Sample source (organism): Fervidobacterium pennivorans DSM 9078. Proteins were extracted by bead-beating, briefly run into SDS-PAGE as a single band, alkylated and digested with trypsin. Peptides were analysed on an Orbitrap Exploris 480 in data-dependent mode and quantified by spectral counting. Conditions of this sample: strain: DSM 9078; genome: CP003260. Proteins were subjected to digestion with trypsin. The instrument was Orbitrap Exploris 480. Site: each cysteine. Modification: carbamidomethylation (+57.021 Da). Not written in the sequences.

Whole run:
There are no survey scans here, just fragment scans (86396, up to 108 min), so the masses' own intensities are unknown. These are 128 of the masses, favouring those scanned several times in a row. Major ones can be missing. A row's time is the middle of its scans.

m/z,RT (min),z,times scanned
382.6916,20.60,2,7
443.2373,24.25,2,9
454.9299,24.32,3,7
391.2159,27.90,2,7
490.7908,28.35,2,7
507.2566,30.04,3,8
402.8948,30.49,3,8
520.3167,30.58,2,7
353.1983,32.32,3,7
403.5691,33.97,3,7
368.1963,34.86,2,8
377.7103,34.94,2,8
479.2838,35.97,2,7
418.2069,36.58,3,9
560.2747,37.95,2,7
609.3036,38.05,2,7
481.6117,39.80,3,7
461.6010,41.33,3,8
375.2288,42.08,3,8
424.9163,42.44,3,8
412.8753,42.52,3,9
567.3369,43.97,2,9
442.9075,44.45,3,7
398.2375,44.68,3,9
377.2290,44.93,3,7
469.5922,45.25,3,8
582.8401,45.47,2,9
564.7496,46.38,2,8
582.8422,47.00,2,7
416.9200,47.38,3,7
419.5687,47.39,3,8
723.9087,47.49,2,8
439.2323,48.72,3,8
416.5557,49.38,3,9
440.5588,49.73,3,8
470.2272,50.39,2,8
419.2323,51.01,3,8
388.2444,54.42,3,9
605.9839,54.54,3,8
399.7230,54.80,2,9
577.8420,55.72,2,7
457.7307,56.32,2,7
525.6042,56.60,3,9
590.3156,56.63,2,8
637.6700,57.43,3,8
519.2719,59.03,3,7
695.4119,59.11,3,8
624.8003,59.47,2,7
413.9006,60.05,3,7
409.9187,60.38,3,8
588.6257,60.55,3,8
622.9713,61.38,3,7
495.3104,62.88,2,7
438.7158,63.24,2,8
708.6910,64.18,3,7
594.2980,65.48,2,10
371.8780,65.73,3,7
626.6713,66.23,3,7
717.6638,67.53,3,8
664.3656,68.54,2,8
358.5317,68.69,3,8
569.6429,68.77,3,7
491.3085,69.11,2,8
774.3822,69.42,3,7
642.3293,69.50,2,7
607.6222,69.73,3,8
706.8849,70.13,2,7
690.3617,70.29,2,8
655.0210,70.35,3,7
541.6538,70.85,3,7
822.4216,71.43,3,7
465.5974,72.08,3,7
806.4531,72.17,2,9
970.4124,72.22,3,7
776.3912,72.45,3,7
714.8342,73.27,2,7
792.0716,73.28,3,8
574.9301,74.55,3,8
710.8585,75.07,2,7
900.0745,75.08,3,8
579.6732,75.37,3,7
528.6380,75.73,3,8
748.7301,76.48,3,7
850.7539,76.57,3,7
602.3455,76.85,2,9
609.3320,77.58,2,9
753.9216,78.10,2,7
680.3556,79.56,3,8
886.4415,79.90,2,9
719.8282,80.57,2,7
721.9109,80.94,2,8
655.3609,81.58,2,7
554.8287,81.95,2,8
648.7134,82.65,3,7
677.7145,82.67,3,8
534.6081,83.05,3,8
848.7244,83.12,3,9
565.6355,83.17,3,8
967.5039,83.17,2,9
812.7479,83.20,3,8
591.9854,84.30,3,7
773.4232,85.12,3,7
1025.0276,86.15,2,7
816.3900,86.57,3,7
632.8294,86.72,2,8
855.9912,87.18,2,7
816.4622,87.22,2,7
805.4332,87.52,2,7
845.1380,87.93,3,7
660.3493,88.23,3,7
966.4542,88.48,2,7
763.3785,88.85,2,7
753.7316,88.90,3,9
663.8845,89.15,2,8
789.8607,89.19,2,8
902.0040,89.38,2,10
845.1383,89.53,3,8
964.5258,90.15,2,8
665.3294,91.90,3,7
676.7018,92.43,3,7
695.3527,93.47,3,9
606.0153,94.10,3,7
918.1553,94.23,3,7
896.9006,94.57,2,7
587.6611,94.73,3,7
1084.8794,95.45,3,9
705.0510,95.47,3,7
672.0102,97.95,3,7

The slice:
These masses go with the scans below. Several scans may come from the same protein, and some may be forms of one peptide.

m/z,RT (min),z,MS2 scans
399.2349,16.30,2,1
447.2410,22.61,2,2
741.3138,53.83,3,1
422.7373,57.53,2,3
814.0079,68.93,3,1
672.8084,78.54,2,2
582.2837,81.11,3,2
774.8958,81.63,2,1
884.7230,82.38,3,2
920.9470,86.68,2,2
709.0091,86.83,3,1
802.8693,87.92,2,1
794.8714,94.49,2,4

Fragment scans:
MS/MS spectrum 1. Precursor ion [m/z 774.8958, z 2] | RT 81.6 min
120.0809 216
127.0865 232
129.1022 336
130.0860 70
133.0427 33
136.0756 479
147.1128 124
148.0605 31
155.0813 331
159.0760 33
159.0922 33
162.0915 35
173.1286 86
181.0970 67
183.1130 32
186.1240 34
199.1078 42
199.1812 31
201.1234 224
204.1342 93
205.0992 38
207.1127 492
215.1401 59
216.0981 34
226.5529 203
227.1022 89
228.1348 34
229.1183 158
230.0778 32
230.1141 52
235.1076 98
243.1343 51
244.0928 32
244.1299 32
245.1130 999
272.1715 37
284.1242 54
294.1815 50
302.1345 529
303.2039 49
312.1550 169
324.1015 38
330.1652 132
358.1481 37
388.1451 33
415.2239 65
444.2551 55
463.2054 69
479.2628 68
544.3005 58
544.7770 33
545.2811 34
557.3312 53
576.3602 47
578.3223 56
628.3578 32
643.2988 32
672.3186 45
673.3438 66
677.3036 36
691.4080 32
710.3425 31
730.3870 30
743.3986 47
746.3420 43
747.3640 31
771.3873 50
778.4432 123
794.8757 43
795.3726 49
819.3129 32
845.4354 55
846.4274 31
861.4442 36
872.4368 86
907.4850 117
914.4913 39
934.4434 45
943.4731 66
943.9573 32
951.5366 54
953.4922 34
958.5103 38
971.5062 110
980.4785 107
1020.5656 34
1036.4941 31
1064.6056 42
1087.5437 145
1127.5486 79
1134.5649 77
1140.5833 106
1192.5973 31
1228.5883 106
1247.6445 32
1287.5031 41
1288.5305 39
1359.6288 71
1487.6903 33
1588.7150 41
Candidates: {"SIKDIADEVYLGPE": "firm, 99%"}
Protein: Glutamine synthetase, type I (Ferpe_1870, H9UEH6)
Annotation: y2 = 245.1130; y3 = 302.1345; immonium Y = 136.0756; b2 = 201.1234; y10-H2O = 1087.5437; b9 = 971.5062; y2-H2O = 227.1022; a2 = 173.1286; b8 = 872.4368; b10 = 1134.5649; y4 = 415.2239; y3-H2O = 284.1242; b5 = 557.3312; b7 = 743.3986; b9-H2O = 953.4922; b11 = 1247.6445; b2-H2O = 183.1130; b6 = 628.3578; y1 = 148.0605

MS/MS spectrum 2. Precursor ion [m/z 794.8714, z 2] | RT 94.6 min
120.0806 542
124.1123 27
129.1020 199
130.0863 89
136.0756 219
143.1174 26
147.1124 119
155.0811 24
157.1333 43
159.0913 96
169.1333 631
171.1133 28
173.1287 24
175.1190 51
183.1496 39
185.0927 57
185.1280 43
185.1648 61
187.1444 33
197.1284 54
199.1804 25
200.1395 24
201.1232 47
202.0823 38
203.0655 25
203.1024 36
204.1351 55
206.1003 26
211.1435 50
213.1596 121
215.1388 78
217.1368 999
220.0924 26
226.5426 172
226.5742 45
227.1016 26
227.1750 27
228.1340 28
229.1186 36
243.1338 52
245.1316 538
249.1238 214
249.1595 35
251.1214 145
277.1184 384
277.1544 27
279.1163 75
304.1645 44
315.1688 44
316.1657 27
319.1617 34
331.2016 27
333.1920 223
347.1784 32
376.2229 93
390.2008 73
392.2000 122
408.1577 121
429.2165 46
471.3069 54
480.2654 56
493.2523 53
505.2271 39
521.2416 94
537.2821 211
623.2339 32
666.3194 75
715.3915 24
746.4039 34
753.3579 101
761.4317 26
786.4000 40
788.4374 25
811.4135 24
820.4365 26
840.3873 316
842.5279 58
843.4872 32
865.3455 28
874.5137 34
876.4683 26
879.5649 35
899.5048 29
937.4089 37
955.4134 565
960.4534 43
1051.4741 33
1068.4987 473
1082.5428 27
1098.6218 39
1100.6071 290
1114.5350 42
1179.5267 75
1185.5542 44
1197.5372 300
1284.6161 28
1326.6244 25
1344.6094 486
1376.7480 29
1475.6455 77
Candidates: {"IMFEIDSSEGFWK": "firm, 99%"}
Protein: Glutamine synthetase, type I (Ferpe_1870, H9UEH6)
Annotation: a2 = 217.1368; y8 = 955.4134; immonium F = 120.0806; b2 = 245.1316; y11 = 1344.6094; y9 = 1068.4987; FE internal = 277.1184; y7 = 840.3873; y10 = 1197.5372; y2 = 333.1920; FE-CO internal = 249.1238; y4 = 537.2821; y1-H2O = 129.1020; MF-CO internal = 251.1214; b3 = 392.2000; MFE internal = 408.1577; y1 = 147.1124; y6 = 753.3579; immonium W = 159.0913; b4 = 521.2416; y1-NH3 = 130.0863; EI-CO internal = 215.1388; y12 = 1475.6455; y10-H2O = 1179.5267; MF internal = 279.1163; y5 = 666.3194; FEI internal = 390.2008; y3 = 480.2654; EI internal = 243.1338; ID-CO internal = 201.1232; FEID internal = 505.2271; y8-H2O = 937.4089; ID internal = 229.1186; y9-NH3 = 1051.4741; y2-NH3 = 316.1657; DS internal = 203.0655
Likely also present: LVYIPELGGYVPLR (2+, m/z 794.96): y1 = 175.1190; b2 = 213.1596; b3 = 376.2229; y7 = 761.4317; y8 = 874.5137; y10 = 1100.6071; y12 = 1376.7480

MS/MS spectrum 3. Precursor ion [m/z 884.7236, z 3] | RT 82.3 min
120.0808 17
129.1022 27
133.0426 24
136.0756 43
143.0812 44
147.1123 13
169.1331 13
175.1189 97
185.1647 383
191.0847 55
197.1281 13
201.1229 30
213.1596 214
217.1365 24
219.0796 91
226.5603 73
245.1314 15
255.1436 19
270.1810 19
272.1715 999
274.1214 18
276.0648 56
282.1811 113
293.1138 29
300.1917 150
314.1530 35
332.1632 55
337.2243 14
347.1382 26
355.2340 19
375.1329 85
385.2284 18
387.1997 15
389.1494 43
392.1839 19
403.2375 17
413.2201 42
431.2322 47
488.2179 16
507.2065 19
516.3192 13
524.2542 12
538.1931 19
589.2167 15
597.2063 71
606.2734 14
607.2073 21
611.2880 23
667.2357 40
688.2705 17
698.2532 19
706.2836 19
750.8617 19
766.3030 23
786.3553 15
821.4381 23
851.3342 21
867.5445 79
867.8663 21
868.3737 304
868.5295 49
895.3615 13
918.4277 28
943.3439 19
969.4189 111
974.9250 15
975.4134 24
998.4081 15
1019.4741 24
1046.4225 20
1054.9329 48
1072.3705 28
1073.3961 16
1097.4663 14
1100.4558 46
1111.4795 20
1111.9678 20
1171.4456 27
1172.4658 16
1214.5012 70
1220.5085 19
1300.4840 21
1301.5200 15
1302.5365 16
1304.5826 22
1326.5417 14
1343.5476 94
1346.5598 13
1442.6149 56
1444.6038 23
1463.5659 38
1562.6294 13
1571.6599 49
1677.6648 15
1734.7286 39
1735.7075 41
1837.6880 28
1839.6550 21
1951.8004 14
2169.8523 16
Candidates: {"VLSMICDVYEVENMTPCSHDPR": "firm, 99%"}
Protein: Glutamine synthetase, type I (Ferpe_1870, H9UEH6)
Annotation: y2 = 272.1715; a2 = 185.1647; y7 = 868.3737; b2 = 213.1596; b3 = 300.1917; b3-H2O = 282.1811; y8 = 969.4189; y1 = 175.1189; y11 = 1343.5476; SM internal = 219.0796; CDV internal = 375.1329; PCSHD internal = 597.2063; y10 = 1214.5012; CD internal = 276.0648; y12 = 1442.6149; LSM internal = 332.1632; SM-CO internal = 191.0847; y13 = 1571.6599; y17 2+ = 1054.9329; b4 = 431.2322; y9 = 1100.4558; ICD internal = 389.1494; immonium Y = 136.0756; b4-H2O = 413.2201; y14 = 1734.7286; LSM-H2O internal = 314.1530; LS internal = 201.1229; YE internal = 293.1138; b8 = 918.4277; NMT internal = 347.1382; MI-CO internal = 217.1365; immonium C(cam) = 133.0426; y5 = 611.2880; y14 2+ = 867.8663; y7-NH3 = 851.3342; y17-NH3 2+ = 1046.4225; y18 2+ = 1111.4795; y20 2+ = 1220.5085; y2-NH3 = 255.1436; CDVY internal = 538.1931; DVYE internal = 507.2065; VYE internal = 392.1839; IC internal = 274.1214; a4 = 403.2375; ICDV internal = 488.2179; y3 = 387.1997; MI internal = 245.1314; y16 2+ = 974.9250; y4 = 524.2542

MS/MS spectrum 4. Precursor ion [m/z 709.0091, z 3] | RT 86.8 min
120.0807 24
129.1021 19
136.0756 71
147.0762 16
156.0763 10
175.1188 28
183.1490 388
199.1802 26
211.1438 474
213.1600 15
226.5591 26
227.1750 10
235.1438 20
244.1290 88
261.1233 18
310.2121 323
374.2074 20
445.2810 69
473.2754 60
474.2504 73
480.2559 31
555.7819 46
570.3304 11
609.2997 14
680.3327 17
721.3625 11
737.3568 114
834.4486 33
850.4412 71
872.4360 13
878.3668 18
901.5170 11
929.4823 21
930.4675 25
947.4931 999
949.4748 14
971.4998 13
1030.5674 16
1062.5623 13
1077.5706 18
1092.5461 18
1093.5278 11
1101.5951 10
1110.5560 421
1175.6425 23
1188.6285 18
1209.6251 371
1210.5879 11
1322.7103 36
Candidates: {"SIKDIADEVYLGPEYEFH": "tentative, 45%"}
Protein: Glutamine synthetase, type I (Ferpe_1870, H9UEH6), if the peptide is right
Annotation: immonium Y = 136.0756; immonium F = 120.0807; y7 = 878.3668; b8 = 872.4360; b9 = 971.4998; y1 = 156.0763

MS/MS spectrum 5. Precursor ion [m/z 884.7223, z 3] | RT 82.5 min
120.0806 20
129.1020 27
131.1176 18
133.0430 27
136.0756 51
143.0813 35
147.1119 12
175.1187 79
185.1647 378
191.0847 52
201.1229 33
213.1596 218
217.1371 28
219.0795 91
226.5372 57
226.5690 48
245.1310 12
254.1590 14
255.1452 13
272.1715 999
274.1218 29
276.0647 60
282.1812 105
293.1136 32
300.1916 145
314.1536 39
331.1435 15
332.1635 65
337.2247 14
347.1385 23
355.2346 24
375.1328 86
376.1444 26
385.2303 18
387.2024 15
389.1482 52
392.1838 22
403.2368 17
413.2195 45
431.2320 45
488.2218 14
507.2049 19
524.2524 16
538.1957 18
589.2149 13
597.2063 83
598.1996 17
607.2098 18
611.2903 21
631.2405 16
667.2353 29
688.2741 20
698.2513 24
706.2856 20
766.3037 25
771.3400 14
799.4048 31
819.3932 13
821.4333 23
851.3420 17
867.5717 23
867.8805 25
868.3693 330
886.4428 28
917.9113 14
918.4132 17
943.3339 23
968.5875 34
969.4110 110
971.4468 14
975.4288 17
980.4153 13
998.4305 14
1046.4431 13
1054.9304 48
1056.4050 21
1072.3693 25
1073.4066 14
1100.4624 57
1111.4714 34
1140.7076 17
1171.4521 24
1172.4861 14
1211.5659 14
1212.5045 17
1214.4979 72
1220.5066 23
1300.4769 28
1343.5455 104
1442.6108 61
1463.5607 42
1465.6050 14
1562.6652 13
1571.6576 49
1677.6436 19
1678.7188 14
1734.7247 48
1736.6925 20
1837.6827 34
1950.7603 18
The same precursor as scan 3 and at about the same time. The peaks in common include that scan's y10, y11, y12, y13, y14, y17 2+, y18 2+ and y20 2+.
Candidates: {"VLSMICDVYEVENMTPCSHDPR": "firm, 99%"}
Protein: Glutamine synthetase, type I (Ferpe_1870, H9UEH6)
Annotation: y2 = 272.1715; a2 = 185.1647; y7 = 868.3693; b2 = 213.1596; b3 = 300.1916; y8 = 969.4110; b3-H2O = 282.1812; y11 = 1343.5455; SM internal = 219.0795; CDV internal = 375.1328; PCSHD internal = 597.2063; y1 = 175.1187; y10 = 1214.4979; LSM internal = 332.1635; y12 = 1442.6108; CD internal = 276.0647; y9 = 1100.4624; ICD internal = 389.1482; SM-CO internal = 191.0847; immonium Y = 136.0756; y13 = 1571.6576; y14 = 1734.7247; y17 2+ = 1054.9304; b4-H2O = 413.2195; b4 = 431.2320; LSM-H2O internal = 314.1536; y18 2+ = 1111.4714; LS internal = 201.1229; YE internal = 293.1136; IC internal = 274.1218; MI-CO internal = 217.1371; immonium C(cam) = 133.0430; NMT internal = 347.1385; y20 2+ = 1220.5066; VYE internal = 392.1838; y5 = 611.2903; DVYE internal = 507.2049; CDVY internal = 538.1957; a4 = 403.2368; y7-NH3 = 851.3420; y4 = 524.2524; y3 = 387.2024; y2-H2O = 254.1590; y2-NH3 = 255.1452; MI internal = 245.1310

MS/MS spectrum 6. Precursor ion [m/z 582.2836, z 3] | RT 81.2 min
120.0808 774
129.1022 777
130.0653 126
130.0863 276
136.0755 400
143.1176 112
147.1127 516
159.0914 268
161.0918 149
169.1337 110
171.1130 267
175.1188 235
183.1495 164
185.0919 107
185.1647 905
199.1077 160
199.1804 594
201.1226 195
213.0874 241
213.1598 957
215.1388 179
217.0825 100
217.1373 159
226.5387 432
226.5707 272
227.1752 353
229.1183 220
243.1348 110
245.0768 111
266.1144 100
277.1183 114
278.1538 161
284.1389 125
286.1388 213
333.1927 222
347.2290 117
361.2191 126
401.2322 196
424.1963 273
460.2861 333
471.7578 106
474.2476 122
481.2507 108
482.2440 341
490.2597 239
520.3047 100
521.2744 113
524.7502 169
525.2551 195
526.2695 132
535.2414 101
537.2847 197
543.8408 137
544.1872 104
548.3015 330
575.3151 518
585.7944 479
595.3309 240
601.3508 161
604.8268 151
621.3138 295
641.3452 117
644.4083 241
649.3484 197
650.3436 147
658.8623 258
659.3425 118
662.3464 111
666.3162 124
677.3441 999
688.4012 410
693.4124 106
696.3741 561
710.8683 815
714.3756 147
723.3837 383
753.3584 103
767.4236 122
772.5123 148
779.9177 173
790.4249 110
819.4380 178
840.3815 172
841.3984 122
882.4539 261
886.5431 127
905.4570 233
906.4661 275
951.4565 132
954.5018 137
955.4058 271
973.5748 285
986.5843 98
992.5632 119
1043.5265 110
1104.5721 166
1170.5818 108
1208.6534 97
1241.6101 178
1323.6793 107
Relative to scan 2, the neutral mass is about 156.10 Da heavier. The peaks in common include that scan's y1, y2, y4, y5, y6, y7 and y8. Shifted by that mass: that scan's b2 to 401.2322 (b3 here), b3 to 548.3015 (b4 here), b4 to 677.3441 (b5 here).
Candidates: {"RIMFEIDSSEGFWK": "firm, 99%"}
Protein: Glutamine synthetase, type I (Ferpe_1870, H9UEH6)
Annotation: b5 = 677.3441; y1-H2O = 129.1022; immonium F = 120.0808; y1 = 147.1127; b4 = 548.3015; y1-NH3 = 130.0863; y8 = 955.4058; immonium W = 159.0914; b7 = 905.4570; y2 = 333.1927; y4 = 537.2847; a5 = 649.3484; b3 = 401.2322; b3 2+ = 201.1226; y7 = 840.3815; y5 = 666.3162; b5-H2O = 659.3425; b6 = 790.4249; y6 = 753.3584; a4 = 520.3047

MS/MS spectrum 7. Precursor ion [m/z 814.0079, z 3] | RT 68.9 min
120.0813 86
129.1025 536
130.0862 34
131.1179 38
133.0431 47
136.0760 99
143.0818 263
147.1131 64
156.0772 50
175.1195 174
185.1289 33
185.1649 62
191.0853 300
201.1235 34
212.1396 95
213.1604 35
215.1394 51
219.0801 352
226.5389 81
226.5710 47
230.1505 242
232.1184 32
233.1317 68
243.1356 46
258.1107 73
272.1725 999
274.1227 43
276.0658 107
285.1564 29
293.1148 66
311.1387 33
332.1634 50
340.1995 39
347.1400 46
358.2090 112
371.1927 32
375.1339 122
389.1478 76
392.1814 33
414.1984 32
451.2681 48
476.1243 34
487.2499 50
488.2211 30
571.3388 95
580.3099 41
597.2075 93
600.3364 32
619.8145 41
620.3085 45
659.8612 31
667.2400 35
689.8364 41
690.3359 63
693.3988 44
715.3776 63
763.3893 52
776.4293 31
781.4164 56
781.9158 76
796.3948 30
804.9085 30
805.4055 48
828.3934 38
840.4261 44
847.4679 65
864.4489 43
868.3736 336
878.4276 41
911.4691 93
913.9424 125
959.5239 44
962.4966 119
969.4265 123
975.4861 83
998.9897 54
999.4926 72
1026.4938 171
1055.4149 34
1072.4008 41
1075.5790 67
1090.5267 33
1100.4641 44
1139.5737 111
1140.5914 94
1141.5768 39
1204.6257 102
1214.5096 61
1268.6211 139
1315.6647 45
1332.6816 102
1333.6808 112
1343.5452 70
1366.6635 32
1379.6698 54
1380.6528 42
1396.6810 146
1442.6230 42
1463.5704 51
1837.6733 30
Compared with scan 5, this peptide measures about 212.14 Da lighter. Shared peaks include that scan's y1, y2, y7, y8, y9, y10, y11 and y12.
Candidates: {"SMICDVYEVENMTPCSHDPR": "firm, 99%"}
Protein: Glutamine synthetase, type I (Ferpe_1870, H9UEH6)
Annotation: y2 = 272.1725; b2 = 219.0801; y7 = 868.3736; a2 = 191.0853; y1 = 175.1195; y8 = 969.4265; CDV internal = 375.1339; immonium Y = 136.0760; PCSHD internal = 597.2075; ICD internal = 389.1478; y11 = 1343.5452; y10 = 1214.5096; b3 = 332.1634; immonium C(cam) = 133.0431; NMT internal = 347.1400; y9 = 1100.4641; y12 = 1442.6230; VYE internal = 392.1814; ICDV internal = 488.2211

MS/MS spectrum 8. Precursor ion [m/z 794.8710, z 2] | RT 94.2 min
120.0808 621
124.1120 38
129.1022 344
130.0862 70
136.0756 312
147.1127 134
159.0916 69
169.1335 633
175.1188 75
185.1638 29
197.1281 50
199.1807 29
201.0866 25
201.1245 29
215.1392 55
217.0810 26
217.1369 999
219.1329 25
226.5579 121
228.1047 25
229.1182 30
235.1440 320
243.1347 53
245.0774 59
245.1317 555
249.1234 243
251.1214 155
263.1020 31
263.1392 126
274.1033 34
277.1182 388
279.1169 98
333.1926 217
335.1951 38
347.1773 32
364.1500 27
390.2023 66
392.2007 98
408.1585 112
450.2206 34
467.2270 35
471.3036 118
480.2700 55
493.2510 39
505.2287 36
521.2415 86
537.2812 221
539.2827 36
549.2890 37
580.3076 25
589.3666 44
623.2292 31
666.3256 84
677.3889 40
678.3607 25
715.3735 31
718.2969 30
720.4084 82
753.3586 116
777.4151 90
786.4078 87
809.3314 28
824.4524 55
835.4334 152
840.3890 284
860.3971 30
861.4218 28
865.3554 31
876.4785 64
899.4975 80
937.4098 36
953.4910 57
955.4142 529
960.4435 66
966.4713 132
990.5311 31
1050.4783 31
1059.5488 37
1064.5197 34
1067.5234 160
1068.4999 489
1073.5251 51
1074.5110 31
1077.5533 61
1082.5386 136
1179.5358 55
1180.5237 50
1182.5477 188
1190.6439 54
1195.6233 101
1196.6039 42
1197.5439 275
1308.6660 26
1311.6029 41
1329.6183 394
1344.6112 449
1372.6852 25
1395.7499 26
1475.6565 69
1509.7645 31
The same precursor as scan 2 and at about the same time. The peaks in common include that scan's y5, y6, y7, y8, y9, y10, y11 and y12.
Candidates: {"IMFEIDSSEGFWK": "firm, 99%"}
Protein: Glutamine synthetase, type I (Ferpe_1870, H9UEH6)
Annotation: a2 = 217.1369; immonium F = 120.0808; b2 = 245.1317; y8 = 955.4142; y9 = 1068.4999; y11 = 1344.6112; FE internal = 277.1182; y1-H2O = 129.1022; y7 = 840.3890; y10 = 1197.5439; FE-CO internal = 249.1234; y4 = 537.2812; y2 = 333.1926; MF-CO internal = 251.1214; y1 = 147.1127; y6 = 753.3586; MFE internal = 408.1585; MF internal = 279.1169; b3 = 392.2007; b4 = 521.2415; y5 = 666.3256; y1-NH3 = 130.0862; y12 = 1475.6565; immonium W = 159.0916; FEI internal = 390.2023; EI-CO internal = 215.1392; y10-H2O = 1179.5358; EI internal = 243.1347; y10-NH3 = 1180.5237; a4 = 493.2510; FEID internal = 505.2287; y8-H2O = 937.4098; SEG internal = 274.1033; ID internal = 229.1182; ID-CO internal = 201.1245; SE internal = 217.0810
Likely also present: KLYGESVVNSLIEEFKVDTSK (3+, m/z 795.76): y3 = 335.1951; y4 = 450.2206; y5 = 549.2890; b7 = 777.4151; y7 = 824.4524; b8 = 876.4785; y8 = 953.4910; b9 = 990.5311; b10 = 1077.5533; y9 = 1082.5386; b11 = 1190.6439; y10 = 1195.6233

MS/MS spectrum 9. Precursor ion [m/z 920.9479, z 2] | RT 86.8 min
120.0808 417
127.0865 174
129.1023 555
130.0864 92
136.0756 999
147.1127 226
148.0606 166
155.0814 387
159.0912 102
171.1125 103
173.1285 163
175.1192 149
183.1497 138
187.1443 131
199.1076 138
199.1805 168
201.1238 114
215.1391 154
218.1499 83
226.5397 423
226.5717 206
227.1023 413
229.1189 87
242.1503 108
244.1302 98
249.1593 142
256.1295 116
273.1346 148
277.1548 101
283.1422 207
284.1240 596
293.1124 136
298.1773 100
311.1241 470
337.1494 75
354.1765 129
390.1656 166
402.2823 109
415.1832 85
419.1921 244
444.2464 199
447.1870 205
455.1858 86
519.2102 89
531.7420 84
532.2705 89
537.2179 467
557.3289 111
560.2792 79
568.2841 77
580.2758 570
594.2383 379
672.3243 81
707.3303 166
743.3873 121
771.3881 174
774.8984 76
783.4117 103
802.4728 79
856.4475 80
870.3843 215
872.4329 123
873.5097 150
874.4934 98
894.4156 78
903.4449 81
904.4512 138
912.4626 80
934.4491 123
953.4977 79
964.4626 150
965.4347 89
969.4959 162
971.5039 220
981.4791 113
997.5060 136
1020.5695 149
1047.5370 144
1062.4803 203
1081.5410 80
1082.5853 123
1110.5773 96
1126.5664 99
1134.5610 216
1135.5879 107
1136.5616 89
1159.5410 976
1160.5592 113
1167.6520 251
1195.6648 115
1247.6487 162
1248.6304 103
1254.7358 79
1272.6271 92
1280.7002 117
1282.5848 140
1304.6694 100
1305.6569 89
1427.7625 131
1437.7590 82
Relative to scan 1, the neutral mass is about 292.10 Da heavier. Shared peaks include scan 1's b2, b5, b7, b8, b9, b10, b11 and y1. Shifted by that mass: scan 1's y2 to 537.2179 (y4 here), y3 to 594.2383 (y5 here), y4 to 707.3303 (y6 here).
Candidates: {"SIKDIADEVYLGPEYE": "firm, 99%"}
Protein: Glutamine synthetase, type I (Ferpe_1870, H9UEH6)
Annotation: immonium Y = 136.0756; GPE internal = 284.1240; y2 = 311.1241; y4 = 537.2179; y5 = 594.2383; b9 = 971.5039; b10 = 1134.5610; y7 = 870.3843; GPEY internal = 447.1870; b4 = 444.2464; y1 = 148.0606; y6 = 707.3303; PEY internal = 390.1656; a2 = 173.1285; b11 = 1247.6487; y2-H2O = 293.1124; b8 = 872.4329; b7 = 743.3873; b2 = 201.1238; b5 = 557.3289; b12 = 1304.6694; y4-H2O = 519.2102; DIAD internal = 415.1832; b9-H2O = 953.4977

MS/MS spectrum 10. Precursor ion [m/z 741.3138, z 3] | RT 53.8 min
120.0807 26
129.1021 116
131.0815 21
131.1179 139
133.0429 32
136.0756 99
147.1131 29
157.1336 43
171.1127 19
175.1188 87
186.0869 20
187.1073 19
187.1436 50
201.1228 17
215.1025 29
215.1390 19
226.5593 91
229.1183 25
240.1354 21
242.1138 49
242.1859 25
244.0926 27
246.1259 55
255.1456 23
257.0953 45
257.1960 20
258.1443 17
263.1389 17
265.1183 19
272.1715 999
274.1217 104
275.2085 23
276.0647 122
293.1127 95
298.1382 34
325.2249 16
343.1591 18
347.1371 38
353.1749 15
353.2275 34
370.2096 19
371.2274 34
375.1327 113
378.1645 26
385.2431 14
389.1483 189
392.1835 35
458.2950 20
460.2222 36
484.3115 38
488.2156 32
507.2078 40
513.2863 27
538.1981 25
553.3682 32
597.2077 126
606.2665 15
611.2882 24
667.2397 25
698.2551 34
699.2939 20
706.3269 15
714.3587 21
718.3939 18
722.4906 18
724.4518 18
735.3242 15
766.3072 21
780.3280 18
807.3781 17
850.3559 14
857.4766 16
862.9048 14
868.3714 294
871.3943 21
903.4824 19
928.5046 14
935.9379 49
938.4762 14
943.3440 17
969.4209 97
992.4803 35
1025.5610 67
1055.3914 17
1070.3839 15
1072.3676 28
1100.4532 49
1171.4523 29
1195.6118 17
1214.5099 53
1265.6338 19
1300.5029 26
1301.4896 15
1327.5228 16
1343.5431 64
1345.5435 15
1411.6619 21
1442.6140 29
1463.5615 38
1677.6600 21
Compared with scan 7, the neutral mass is about 218.08 Da lighter. Shared peaks include scan 7's y1, y2, y7, y8, y9, y10, y11 and y12.
Candidates: {"ICDVYEVENMTPCSHDPR": "firm, 99%"}
Protein: Glutamine synthetase, type I (Ferpe_1870, H9UEH6)
Annotation: y2 = 272.1715; y7 = 868.3714; b3 = 389.1483; PCSHD internal = 597.2077; CD internal = 276.0647; CDV internal = 375.1327; b2 = 274.1217; immonium Y = 136.0756; y8 = 969.4209; YE internal = 293.1127; y1 = 175.1188; y11 = 1343.5431; a2 = 246.1259; y10 = 1214.5099; y9 = 1100.4532; DVYE internal = 507.2078; NMT internal = 347.1371; a4 = 460.2222; VYE internal = 392.1835; immonium C(cam) = 133.0429; b4 = 488.2156; DV internal = 215.1025; y12 = 1442.6140; EN internal = 244.0926; DVY internal = 378.1645; EV internal = 229.1183; CDVY internal = 538.1981; y5 = 611.2882; y2-NH3 = 255.1456; DV-CO internal = 187.1073; YE-CO internal = 265.1183; VEN internal = 343.1591; b6 = 780.3280; EV-CO internal = 201.1228; VY internal = 263.1389; y7-H2O = 850.3559

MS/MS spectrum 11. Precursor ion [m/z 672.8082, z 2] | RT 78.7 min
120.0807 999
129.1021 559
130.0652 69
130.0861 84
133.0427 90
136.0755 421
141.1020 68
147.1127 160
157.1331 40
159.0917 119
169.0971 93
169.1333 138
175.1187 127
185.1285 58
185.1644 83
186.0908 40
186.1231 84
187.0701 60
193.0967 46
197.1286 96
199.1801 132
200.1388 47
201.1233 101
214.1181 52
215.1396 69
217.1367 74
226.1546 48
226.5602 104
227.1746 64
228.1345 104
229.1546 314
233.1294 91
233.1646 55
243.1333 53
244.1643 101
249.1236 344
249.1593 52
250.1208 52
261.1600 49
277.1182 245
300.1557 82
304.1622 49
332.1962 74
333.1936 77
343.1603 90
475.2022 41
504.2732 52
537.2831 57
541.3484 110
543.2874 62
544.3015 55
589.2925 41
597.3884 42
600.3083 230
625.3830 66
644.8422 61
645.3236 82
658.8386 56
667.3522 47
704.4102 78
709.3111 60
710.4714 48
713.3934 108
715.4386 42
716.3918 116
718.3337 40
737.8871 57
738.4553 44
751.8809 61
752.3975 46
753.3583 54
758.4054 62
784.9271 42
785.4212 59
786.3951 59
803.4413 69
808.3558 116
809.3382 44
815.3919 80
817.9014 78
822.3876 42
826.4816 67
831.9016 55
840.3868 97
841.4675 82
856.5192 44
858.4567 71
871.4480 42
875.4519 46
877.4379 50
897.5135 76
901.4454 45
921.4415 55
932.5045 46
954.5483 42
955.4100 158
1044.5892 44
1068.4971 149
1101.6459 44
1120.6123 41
Relative to scan 8, this peptide measures about 244.13 Da lighter. Shared peaks include scan 8's y1, y2, y4, y6, y7, y8 and y9. Shifted by that mass: scan 8's b4 to 277.1182 (b2 here).
Candidates: {"FEIDSSEGFWK": "good, 95%"}
Protein: Glutamine synthetase, type I (Ferpe_1870, H9UEH6)
Annotation: immonium F = 120.0807; y1-H2O = 129.1021; a2 = 249.1236; b2 = 277.1182; y1 = 147.1127; y8 = 955.4100; y9 = 1068.4971; immonium W = 159.0917; y7 = 840.3868; y1-NH3 = 130.0861; y2 = 333.1936; y4 = 537.2831; y6 = 753.3583; y7-H2O = 822.3876

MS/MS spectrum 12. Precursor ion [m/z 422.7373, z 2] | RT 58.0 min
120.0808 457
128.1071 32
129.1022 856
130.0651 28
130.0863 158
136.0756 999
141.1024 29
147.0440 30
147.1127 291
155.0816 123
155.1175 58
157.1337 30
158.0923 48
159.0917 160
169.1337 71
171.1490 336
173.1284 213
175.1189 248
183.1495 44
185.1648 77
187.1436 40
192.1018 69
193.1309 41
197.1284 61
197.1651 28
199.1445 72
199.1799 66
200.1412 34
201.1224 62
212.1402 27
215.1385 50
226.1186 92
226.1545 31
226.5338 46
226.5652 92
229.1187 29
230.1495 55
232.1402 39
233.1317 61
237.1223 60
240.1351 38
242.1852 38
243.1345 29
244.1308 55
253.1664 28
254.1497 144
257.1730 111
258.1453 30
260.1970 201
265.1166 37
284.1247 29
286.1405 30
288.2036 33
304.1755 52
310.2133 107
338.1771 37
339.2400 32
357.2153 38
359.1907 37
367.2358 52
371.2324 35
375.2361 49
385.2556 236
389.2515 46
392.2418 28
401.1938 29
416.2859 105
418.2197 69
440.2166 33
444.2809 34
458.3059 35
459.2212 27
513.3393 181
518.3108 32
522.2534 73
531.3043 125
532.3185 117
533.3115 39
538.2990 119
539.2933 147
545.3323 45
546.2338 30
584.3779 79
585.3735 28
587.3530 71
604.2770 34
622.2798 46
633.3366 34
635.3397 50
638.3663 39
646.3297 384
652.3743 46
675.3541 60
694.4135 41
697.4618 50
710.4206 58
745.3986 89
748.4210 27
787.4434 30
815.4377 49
Candidates: {"VVDLWGR": "firm, 99%"}
Protein: Glutamine synthetase, type I (Ferpe_1870, H9UEH6)
Annotation: y5 = 646.3297; a2 = 171.1490; y1 = 175.1189; immonium W = 159.0917; y4 = 531.3043; y6 = 745.3986; b2 = 199.1445; y3 = 418.2197; y1-NH3 = 158.0923; y2 = 232.1402; y3-NH3 = 401.1938

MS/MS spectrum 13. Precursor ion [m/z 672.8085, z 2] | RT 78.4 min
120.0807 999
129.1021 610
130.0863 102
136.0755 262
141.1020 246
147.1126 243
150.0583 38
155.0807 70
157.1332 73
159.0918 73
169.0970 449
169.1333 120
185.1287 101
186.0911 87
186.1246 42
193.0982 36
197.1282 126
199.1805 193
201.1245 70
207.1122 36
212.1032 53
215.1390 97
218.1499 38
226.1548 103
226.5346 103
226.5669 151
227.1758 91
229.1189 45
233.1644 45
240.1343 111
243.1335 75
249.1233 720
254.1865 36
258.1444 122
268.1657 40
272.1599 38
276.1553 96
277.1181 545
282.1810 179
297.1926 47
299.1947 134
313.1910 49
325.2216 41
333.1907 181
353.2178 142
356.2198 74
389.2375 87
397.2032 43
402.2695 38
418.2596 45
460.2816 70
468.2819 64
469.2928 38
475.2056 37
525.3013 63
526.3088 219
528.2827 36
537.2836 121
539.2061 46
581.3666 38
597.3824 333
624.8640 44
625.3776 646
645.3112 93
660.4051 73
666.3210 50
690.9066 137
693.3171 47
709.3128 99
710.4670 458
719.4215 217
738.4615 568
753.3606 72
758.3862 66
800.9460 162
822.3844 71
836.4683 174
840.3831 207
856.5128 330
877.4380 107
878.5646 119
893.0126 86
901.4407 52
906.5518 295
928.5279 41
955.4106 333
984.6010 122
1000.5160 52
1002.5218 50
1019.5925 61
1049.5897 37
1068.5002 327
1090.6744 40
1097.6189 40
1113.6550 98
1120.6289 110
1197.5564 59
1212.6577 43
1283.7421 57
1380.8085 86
Same precursor as scan 11 and at about the same time. The peaks in common include that scan's b2, y1, y2, y4, y6, y7, y8 and y9.
Candidates: {"FEIDSSEGFWK": "firm, 99%"}
Protein: Glutamine synthetase, type I (Ferpe_1870, H9UEH6)
Annotation: immonium F = 120.0807; a2 = 249.1233; y1-H2O = 129.1021; b2 = 277.1181; y8 = 955.4106; y9 = 1068.5002; y1 = 147.1126; y7 = 840.3831; y2 = 333.1907; y4 = 537.2836; y1-NH3 = 130.0863; immonium W = 159.0918; y6 = 753.3606; y7-H2O = 822.3844; y10 = 1197.5564; y5 = 666.3210

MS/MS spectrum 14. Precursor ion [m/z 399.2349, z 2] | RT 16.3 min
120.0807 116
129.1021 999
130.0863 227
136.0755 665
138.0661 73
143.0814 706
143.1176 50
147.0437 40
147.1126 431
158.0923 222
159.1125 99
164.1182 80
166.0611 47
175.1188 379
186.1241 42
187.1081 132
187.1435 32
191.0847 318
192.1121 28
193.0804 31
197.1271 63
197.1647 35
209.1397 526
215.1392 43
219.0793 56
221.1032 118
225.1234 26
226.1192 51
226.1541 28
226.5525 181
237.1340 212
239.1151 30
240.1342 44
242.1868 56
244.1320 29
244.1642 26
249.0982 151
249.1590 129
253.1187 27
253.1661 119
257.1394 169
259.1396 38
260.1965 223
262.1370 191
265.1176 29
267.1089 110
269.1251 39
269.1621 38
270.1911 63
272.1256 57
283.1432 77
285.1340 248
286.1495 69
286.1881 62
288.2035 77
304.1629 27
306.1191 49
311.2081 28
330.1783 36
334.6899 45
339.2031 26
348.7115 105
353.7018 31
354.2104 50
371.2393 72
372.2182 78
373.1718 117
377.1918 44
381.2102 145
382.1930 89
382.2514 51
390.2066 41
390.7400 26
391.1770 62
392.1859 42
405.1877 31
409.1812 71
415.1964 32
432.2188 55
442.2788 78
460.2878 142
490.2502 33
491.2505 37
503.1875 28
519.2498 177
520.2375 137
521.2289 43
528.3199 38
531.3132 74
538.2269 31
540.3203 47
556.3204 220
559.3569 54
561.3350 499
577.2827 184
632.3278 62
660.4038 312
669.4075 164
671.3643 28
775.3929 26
Candidates: {"HVTLART": "speculative, 30%"}
Protein: Glutamine synthetase, type I (Ferpe_1870, H9UEH6), if the peptide is right
Annotation: a2 = 209.1397; y5 = 561.3350; y6 = 660.4038; b2 = 237.1340; y4 = 460.2878; y4-H2O = 442.2788; y2-NH3 = 259.1396; y3-NH3 = 330.1783

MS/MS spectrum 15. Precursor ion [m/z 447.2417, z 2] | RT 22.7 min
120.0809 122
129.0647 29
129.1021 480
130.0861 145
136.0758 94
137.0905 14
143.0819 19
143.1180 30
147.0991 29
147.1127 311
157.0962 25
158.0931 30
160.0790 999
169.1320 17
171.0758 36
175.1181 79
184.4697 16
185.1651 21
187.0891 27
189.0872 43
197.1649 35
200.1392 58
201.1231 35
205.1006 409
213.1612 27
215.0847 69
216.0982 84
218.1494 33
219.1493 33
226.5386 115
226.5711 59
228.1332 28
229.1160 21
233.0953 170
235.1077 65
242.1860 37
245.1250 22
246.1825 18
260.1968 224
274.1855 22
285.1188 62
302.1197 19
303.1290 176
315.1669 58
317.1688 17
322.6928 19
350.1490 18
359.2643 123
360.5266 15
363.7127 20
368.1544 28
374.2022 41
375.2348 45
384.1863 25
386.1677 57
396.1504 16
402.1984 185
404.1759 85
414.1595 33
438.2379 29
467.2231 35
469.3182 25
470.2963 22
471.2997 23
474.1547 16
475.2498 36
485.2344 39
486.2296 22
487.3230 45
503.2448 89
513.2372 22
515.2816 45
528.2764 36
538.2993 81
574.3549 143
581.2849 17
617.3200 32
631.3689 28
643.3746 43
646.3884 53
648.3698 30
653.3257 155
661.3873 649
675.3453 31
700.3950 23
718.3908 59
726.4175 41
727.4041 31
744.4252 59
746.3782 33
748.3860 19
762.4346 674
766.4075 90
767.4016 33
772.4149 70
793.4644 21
Candidates: {"MTSSQVLK": "firm, 99%"}
Protein: Glutamine synthetase, type I (Ferpe_1870, H9UEH6)
Annotation: y7 = 762.4346; y6 = 661.3873; y1-H2O = 129.1021; a2 = 205.1006; y1 = 147.1127; y2 = 260.1968; SSQV internal = 402.1984; SSQ internal = 303.1290; b2 = 233.0953; y1-NH3 = 130.0861; y5 = 574.3549; y3 = 359.2643; TSSQ internal = 404.1759; b2-H2O = 215.0847; SSQ-H2O internal = 285.1188; y7-H2O = 744.4252; SQV internal = 315.1669; y4 = 487.3230; y6-H2O = 643.3746; precursor-H2O 2+ = 438.2379; y4-NH3 = 470.2963; b3-H2O = 302.1197
Likely also present: KIDYISR (2+, m/z 447.76): y1 = 175.1181; b2 = 242.1860; y3 = 375.2348; y4 = 538.2993; y5 = 653.3257; y6 = 766.4075

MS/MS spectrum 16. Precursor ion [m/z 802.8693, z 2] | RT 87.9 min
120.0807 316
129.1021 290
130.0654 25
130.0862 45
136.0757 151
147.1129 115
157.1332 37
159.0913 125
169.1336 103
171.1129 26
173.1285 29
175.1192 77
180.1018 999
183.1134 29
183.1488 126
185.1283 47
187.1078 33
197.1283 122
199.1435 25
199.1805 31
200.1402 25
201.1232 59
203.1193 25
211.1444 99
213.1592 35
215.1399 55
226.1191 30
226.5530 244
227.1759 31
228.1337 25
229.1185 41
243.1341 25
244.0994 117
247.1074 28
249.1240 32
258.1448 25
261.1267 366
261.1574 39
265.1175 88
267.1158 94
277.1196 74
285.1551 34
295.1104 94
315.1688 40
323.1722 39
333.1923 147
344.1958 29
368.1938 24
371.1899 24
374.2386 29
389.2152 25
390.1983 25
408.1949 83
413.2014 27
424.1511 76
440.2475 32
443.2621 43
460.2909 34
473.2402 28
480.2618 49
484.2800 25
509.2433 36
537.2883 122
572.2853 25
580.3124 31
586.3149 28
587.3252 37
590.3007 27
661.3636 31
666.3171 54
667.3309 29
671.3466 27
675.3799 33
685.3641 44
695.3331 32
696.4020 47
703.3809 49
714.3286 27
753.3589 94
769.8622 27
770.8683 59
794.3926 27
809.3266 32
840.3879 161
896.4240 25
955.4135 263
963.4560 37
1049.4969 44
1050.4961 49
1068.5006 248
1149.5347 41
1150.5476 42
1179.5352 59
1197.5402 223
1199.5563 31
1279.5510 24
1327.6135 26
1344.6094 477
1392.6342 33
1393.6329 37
Compared with scan 2, the neutral mass is about 16.00 Da heavier. The peaks in common include that scan's y2, y3, y6, y7, y8, y9, y10 and y11. Shifted by that mass: scan 2's b2 to 261.1267, b3 to 408.1949.
Candidates: {"IM[+15.9949]FEIDSSEGFWK": "firm, 99%"}
Protein: Glutamine synthetase, type I (Ferpe_1870, H9UEH6)
Annotation: y11 = 1344.6094; b2 = 261.1267; immonium F = 120.0807; y1-H2O = 129.1021; y8 = 955.4135; y9 = 1068.5006; y10 = 1197.5402; y7 = 840.3879; y2 = 333.1923; immonium W = 159.0913; b2-CH4SO = 197.1283; y1 = 147.1129; y6 = 753.3589; b3 = 408.1949; M[+15.9949]FE internal = 424.1511; precursor-CH4SO 2+ = 770.8683; y10-H2O = 1179.5352; y9-H2O = 1050.4961; y3 = 480.2618; y1-NH3 = 130.0862; b3-CH4SO = 344.1958; b4-CH4SO = 473.2402

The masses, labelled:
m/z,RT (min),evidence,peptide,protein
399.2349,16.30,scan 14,HVTLART (only a guess),"Glutamine synthetase, type I (H9UEH6), if the peptide is right"
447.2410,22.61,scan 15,MTSSQVLK,"Glutamine synthetase, type I (H9UEH6)"
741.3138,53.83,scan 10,ICDVYEVENMTPCSHDPR,"Glutamine synthetase, type I (H9UEH6)"
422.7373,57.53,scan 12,VVDLWGR,"Glutamine synthetase, type I (H9UEH6)"
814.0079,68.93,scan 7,SMICDVYEVENMTPCSHDPR,"Glutamine synthetase, type I (H9UEH6)"
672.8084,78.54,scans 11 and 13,FEIDSSEGFWK,"Glutamine synthetase, type I (H9UEH6)"
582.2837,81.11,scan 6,RIMFEIDSSEGFWK,"Glutamine synthetase, type I (H9UEH6)"
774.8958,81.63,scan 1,SIKDIADEVYLGPE,"Glutamine synthetase, type I (H9UEH6)"
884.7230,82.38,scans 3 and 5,VLSMICDVYEVENMTPCSHDPR,"Glutamine synthetase, type I (H9UEH6)"
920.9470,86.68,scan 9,SIKDIADEVYLGPEYE,"Glutamine synthetase, type I (H9UEH6)"
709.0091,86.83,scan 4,SIKDIADEVYLGPEYEFH (only a guess),"Glutamine synthetase, type I (H9UEH6), if the peptide is right"
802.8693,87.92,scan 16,IM[+15.9949]FEIDSSEGFWK,"Glutamine synthetase, type I (H9UEH6)"
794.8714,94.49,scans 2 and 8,IMFEIDSSEGFWK,"Glutamine synthetase, type I (H9UEH6)"

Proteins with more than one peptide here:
- Scans 1, 2, 3, 5, 6, 7, 8, 9, 10, 11, 12, 13, 15 and 16: 10 peptides of Glutamine synthetase, type I (Ferpe_1870, H9UEH6). These scans cover residues 1-8, 22-28, 84-105, 114-129 and 144-157 of its 456 residues. Scans 4 and 14 may belong here too.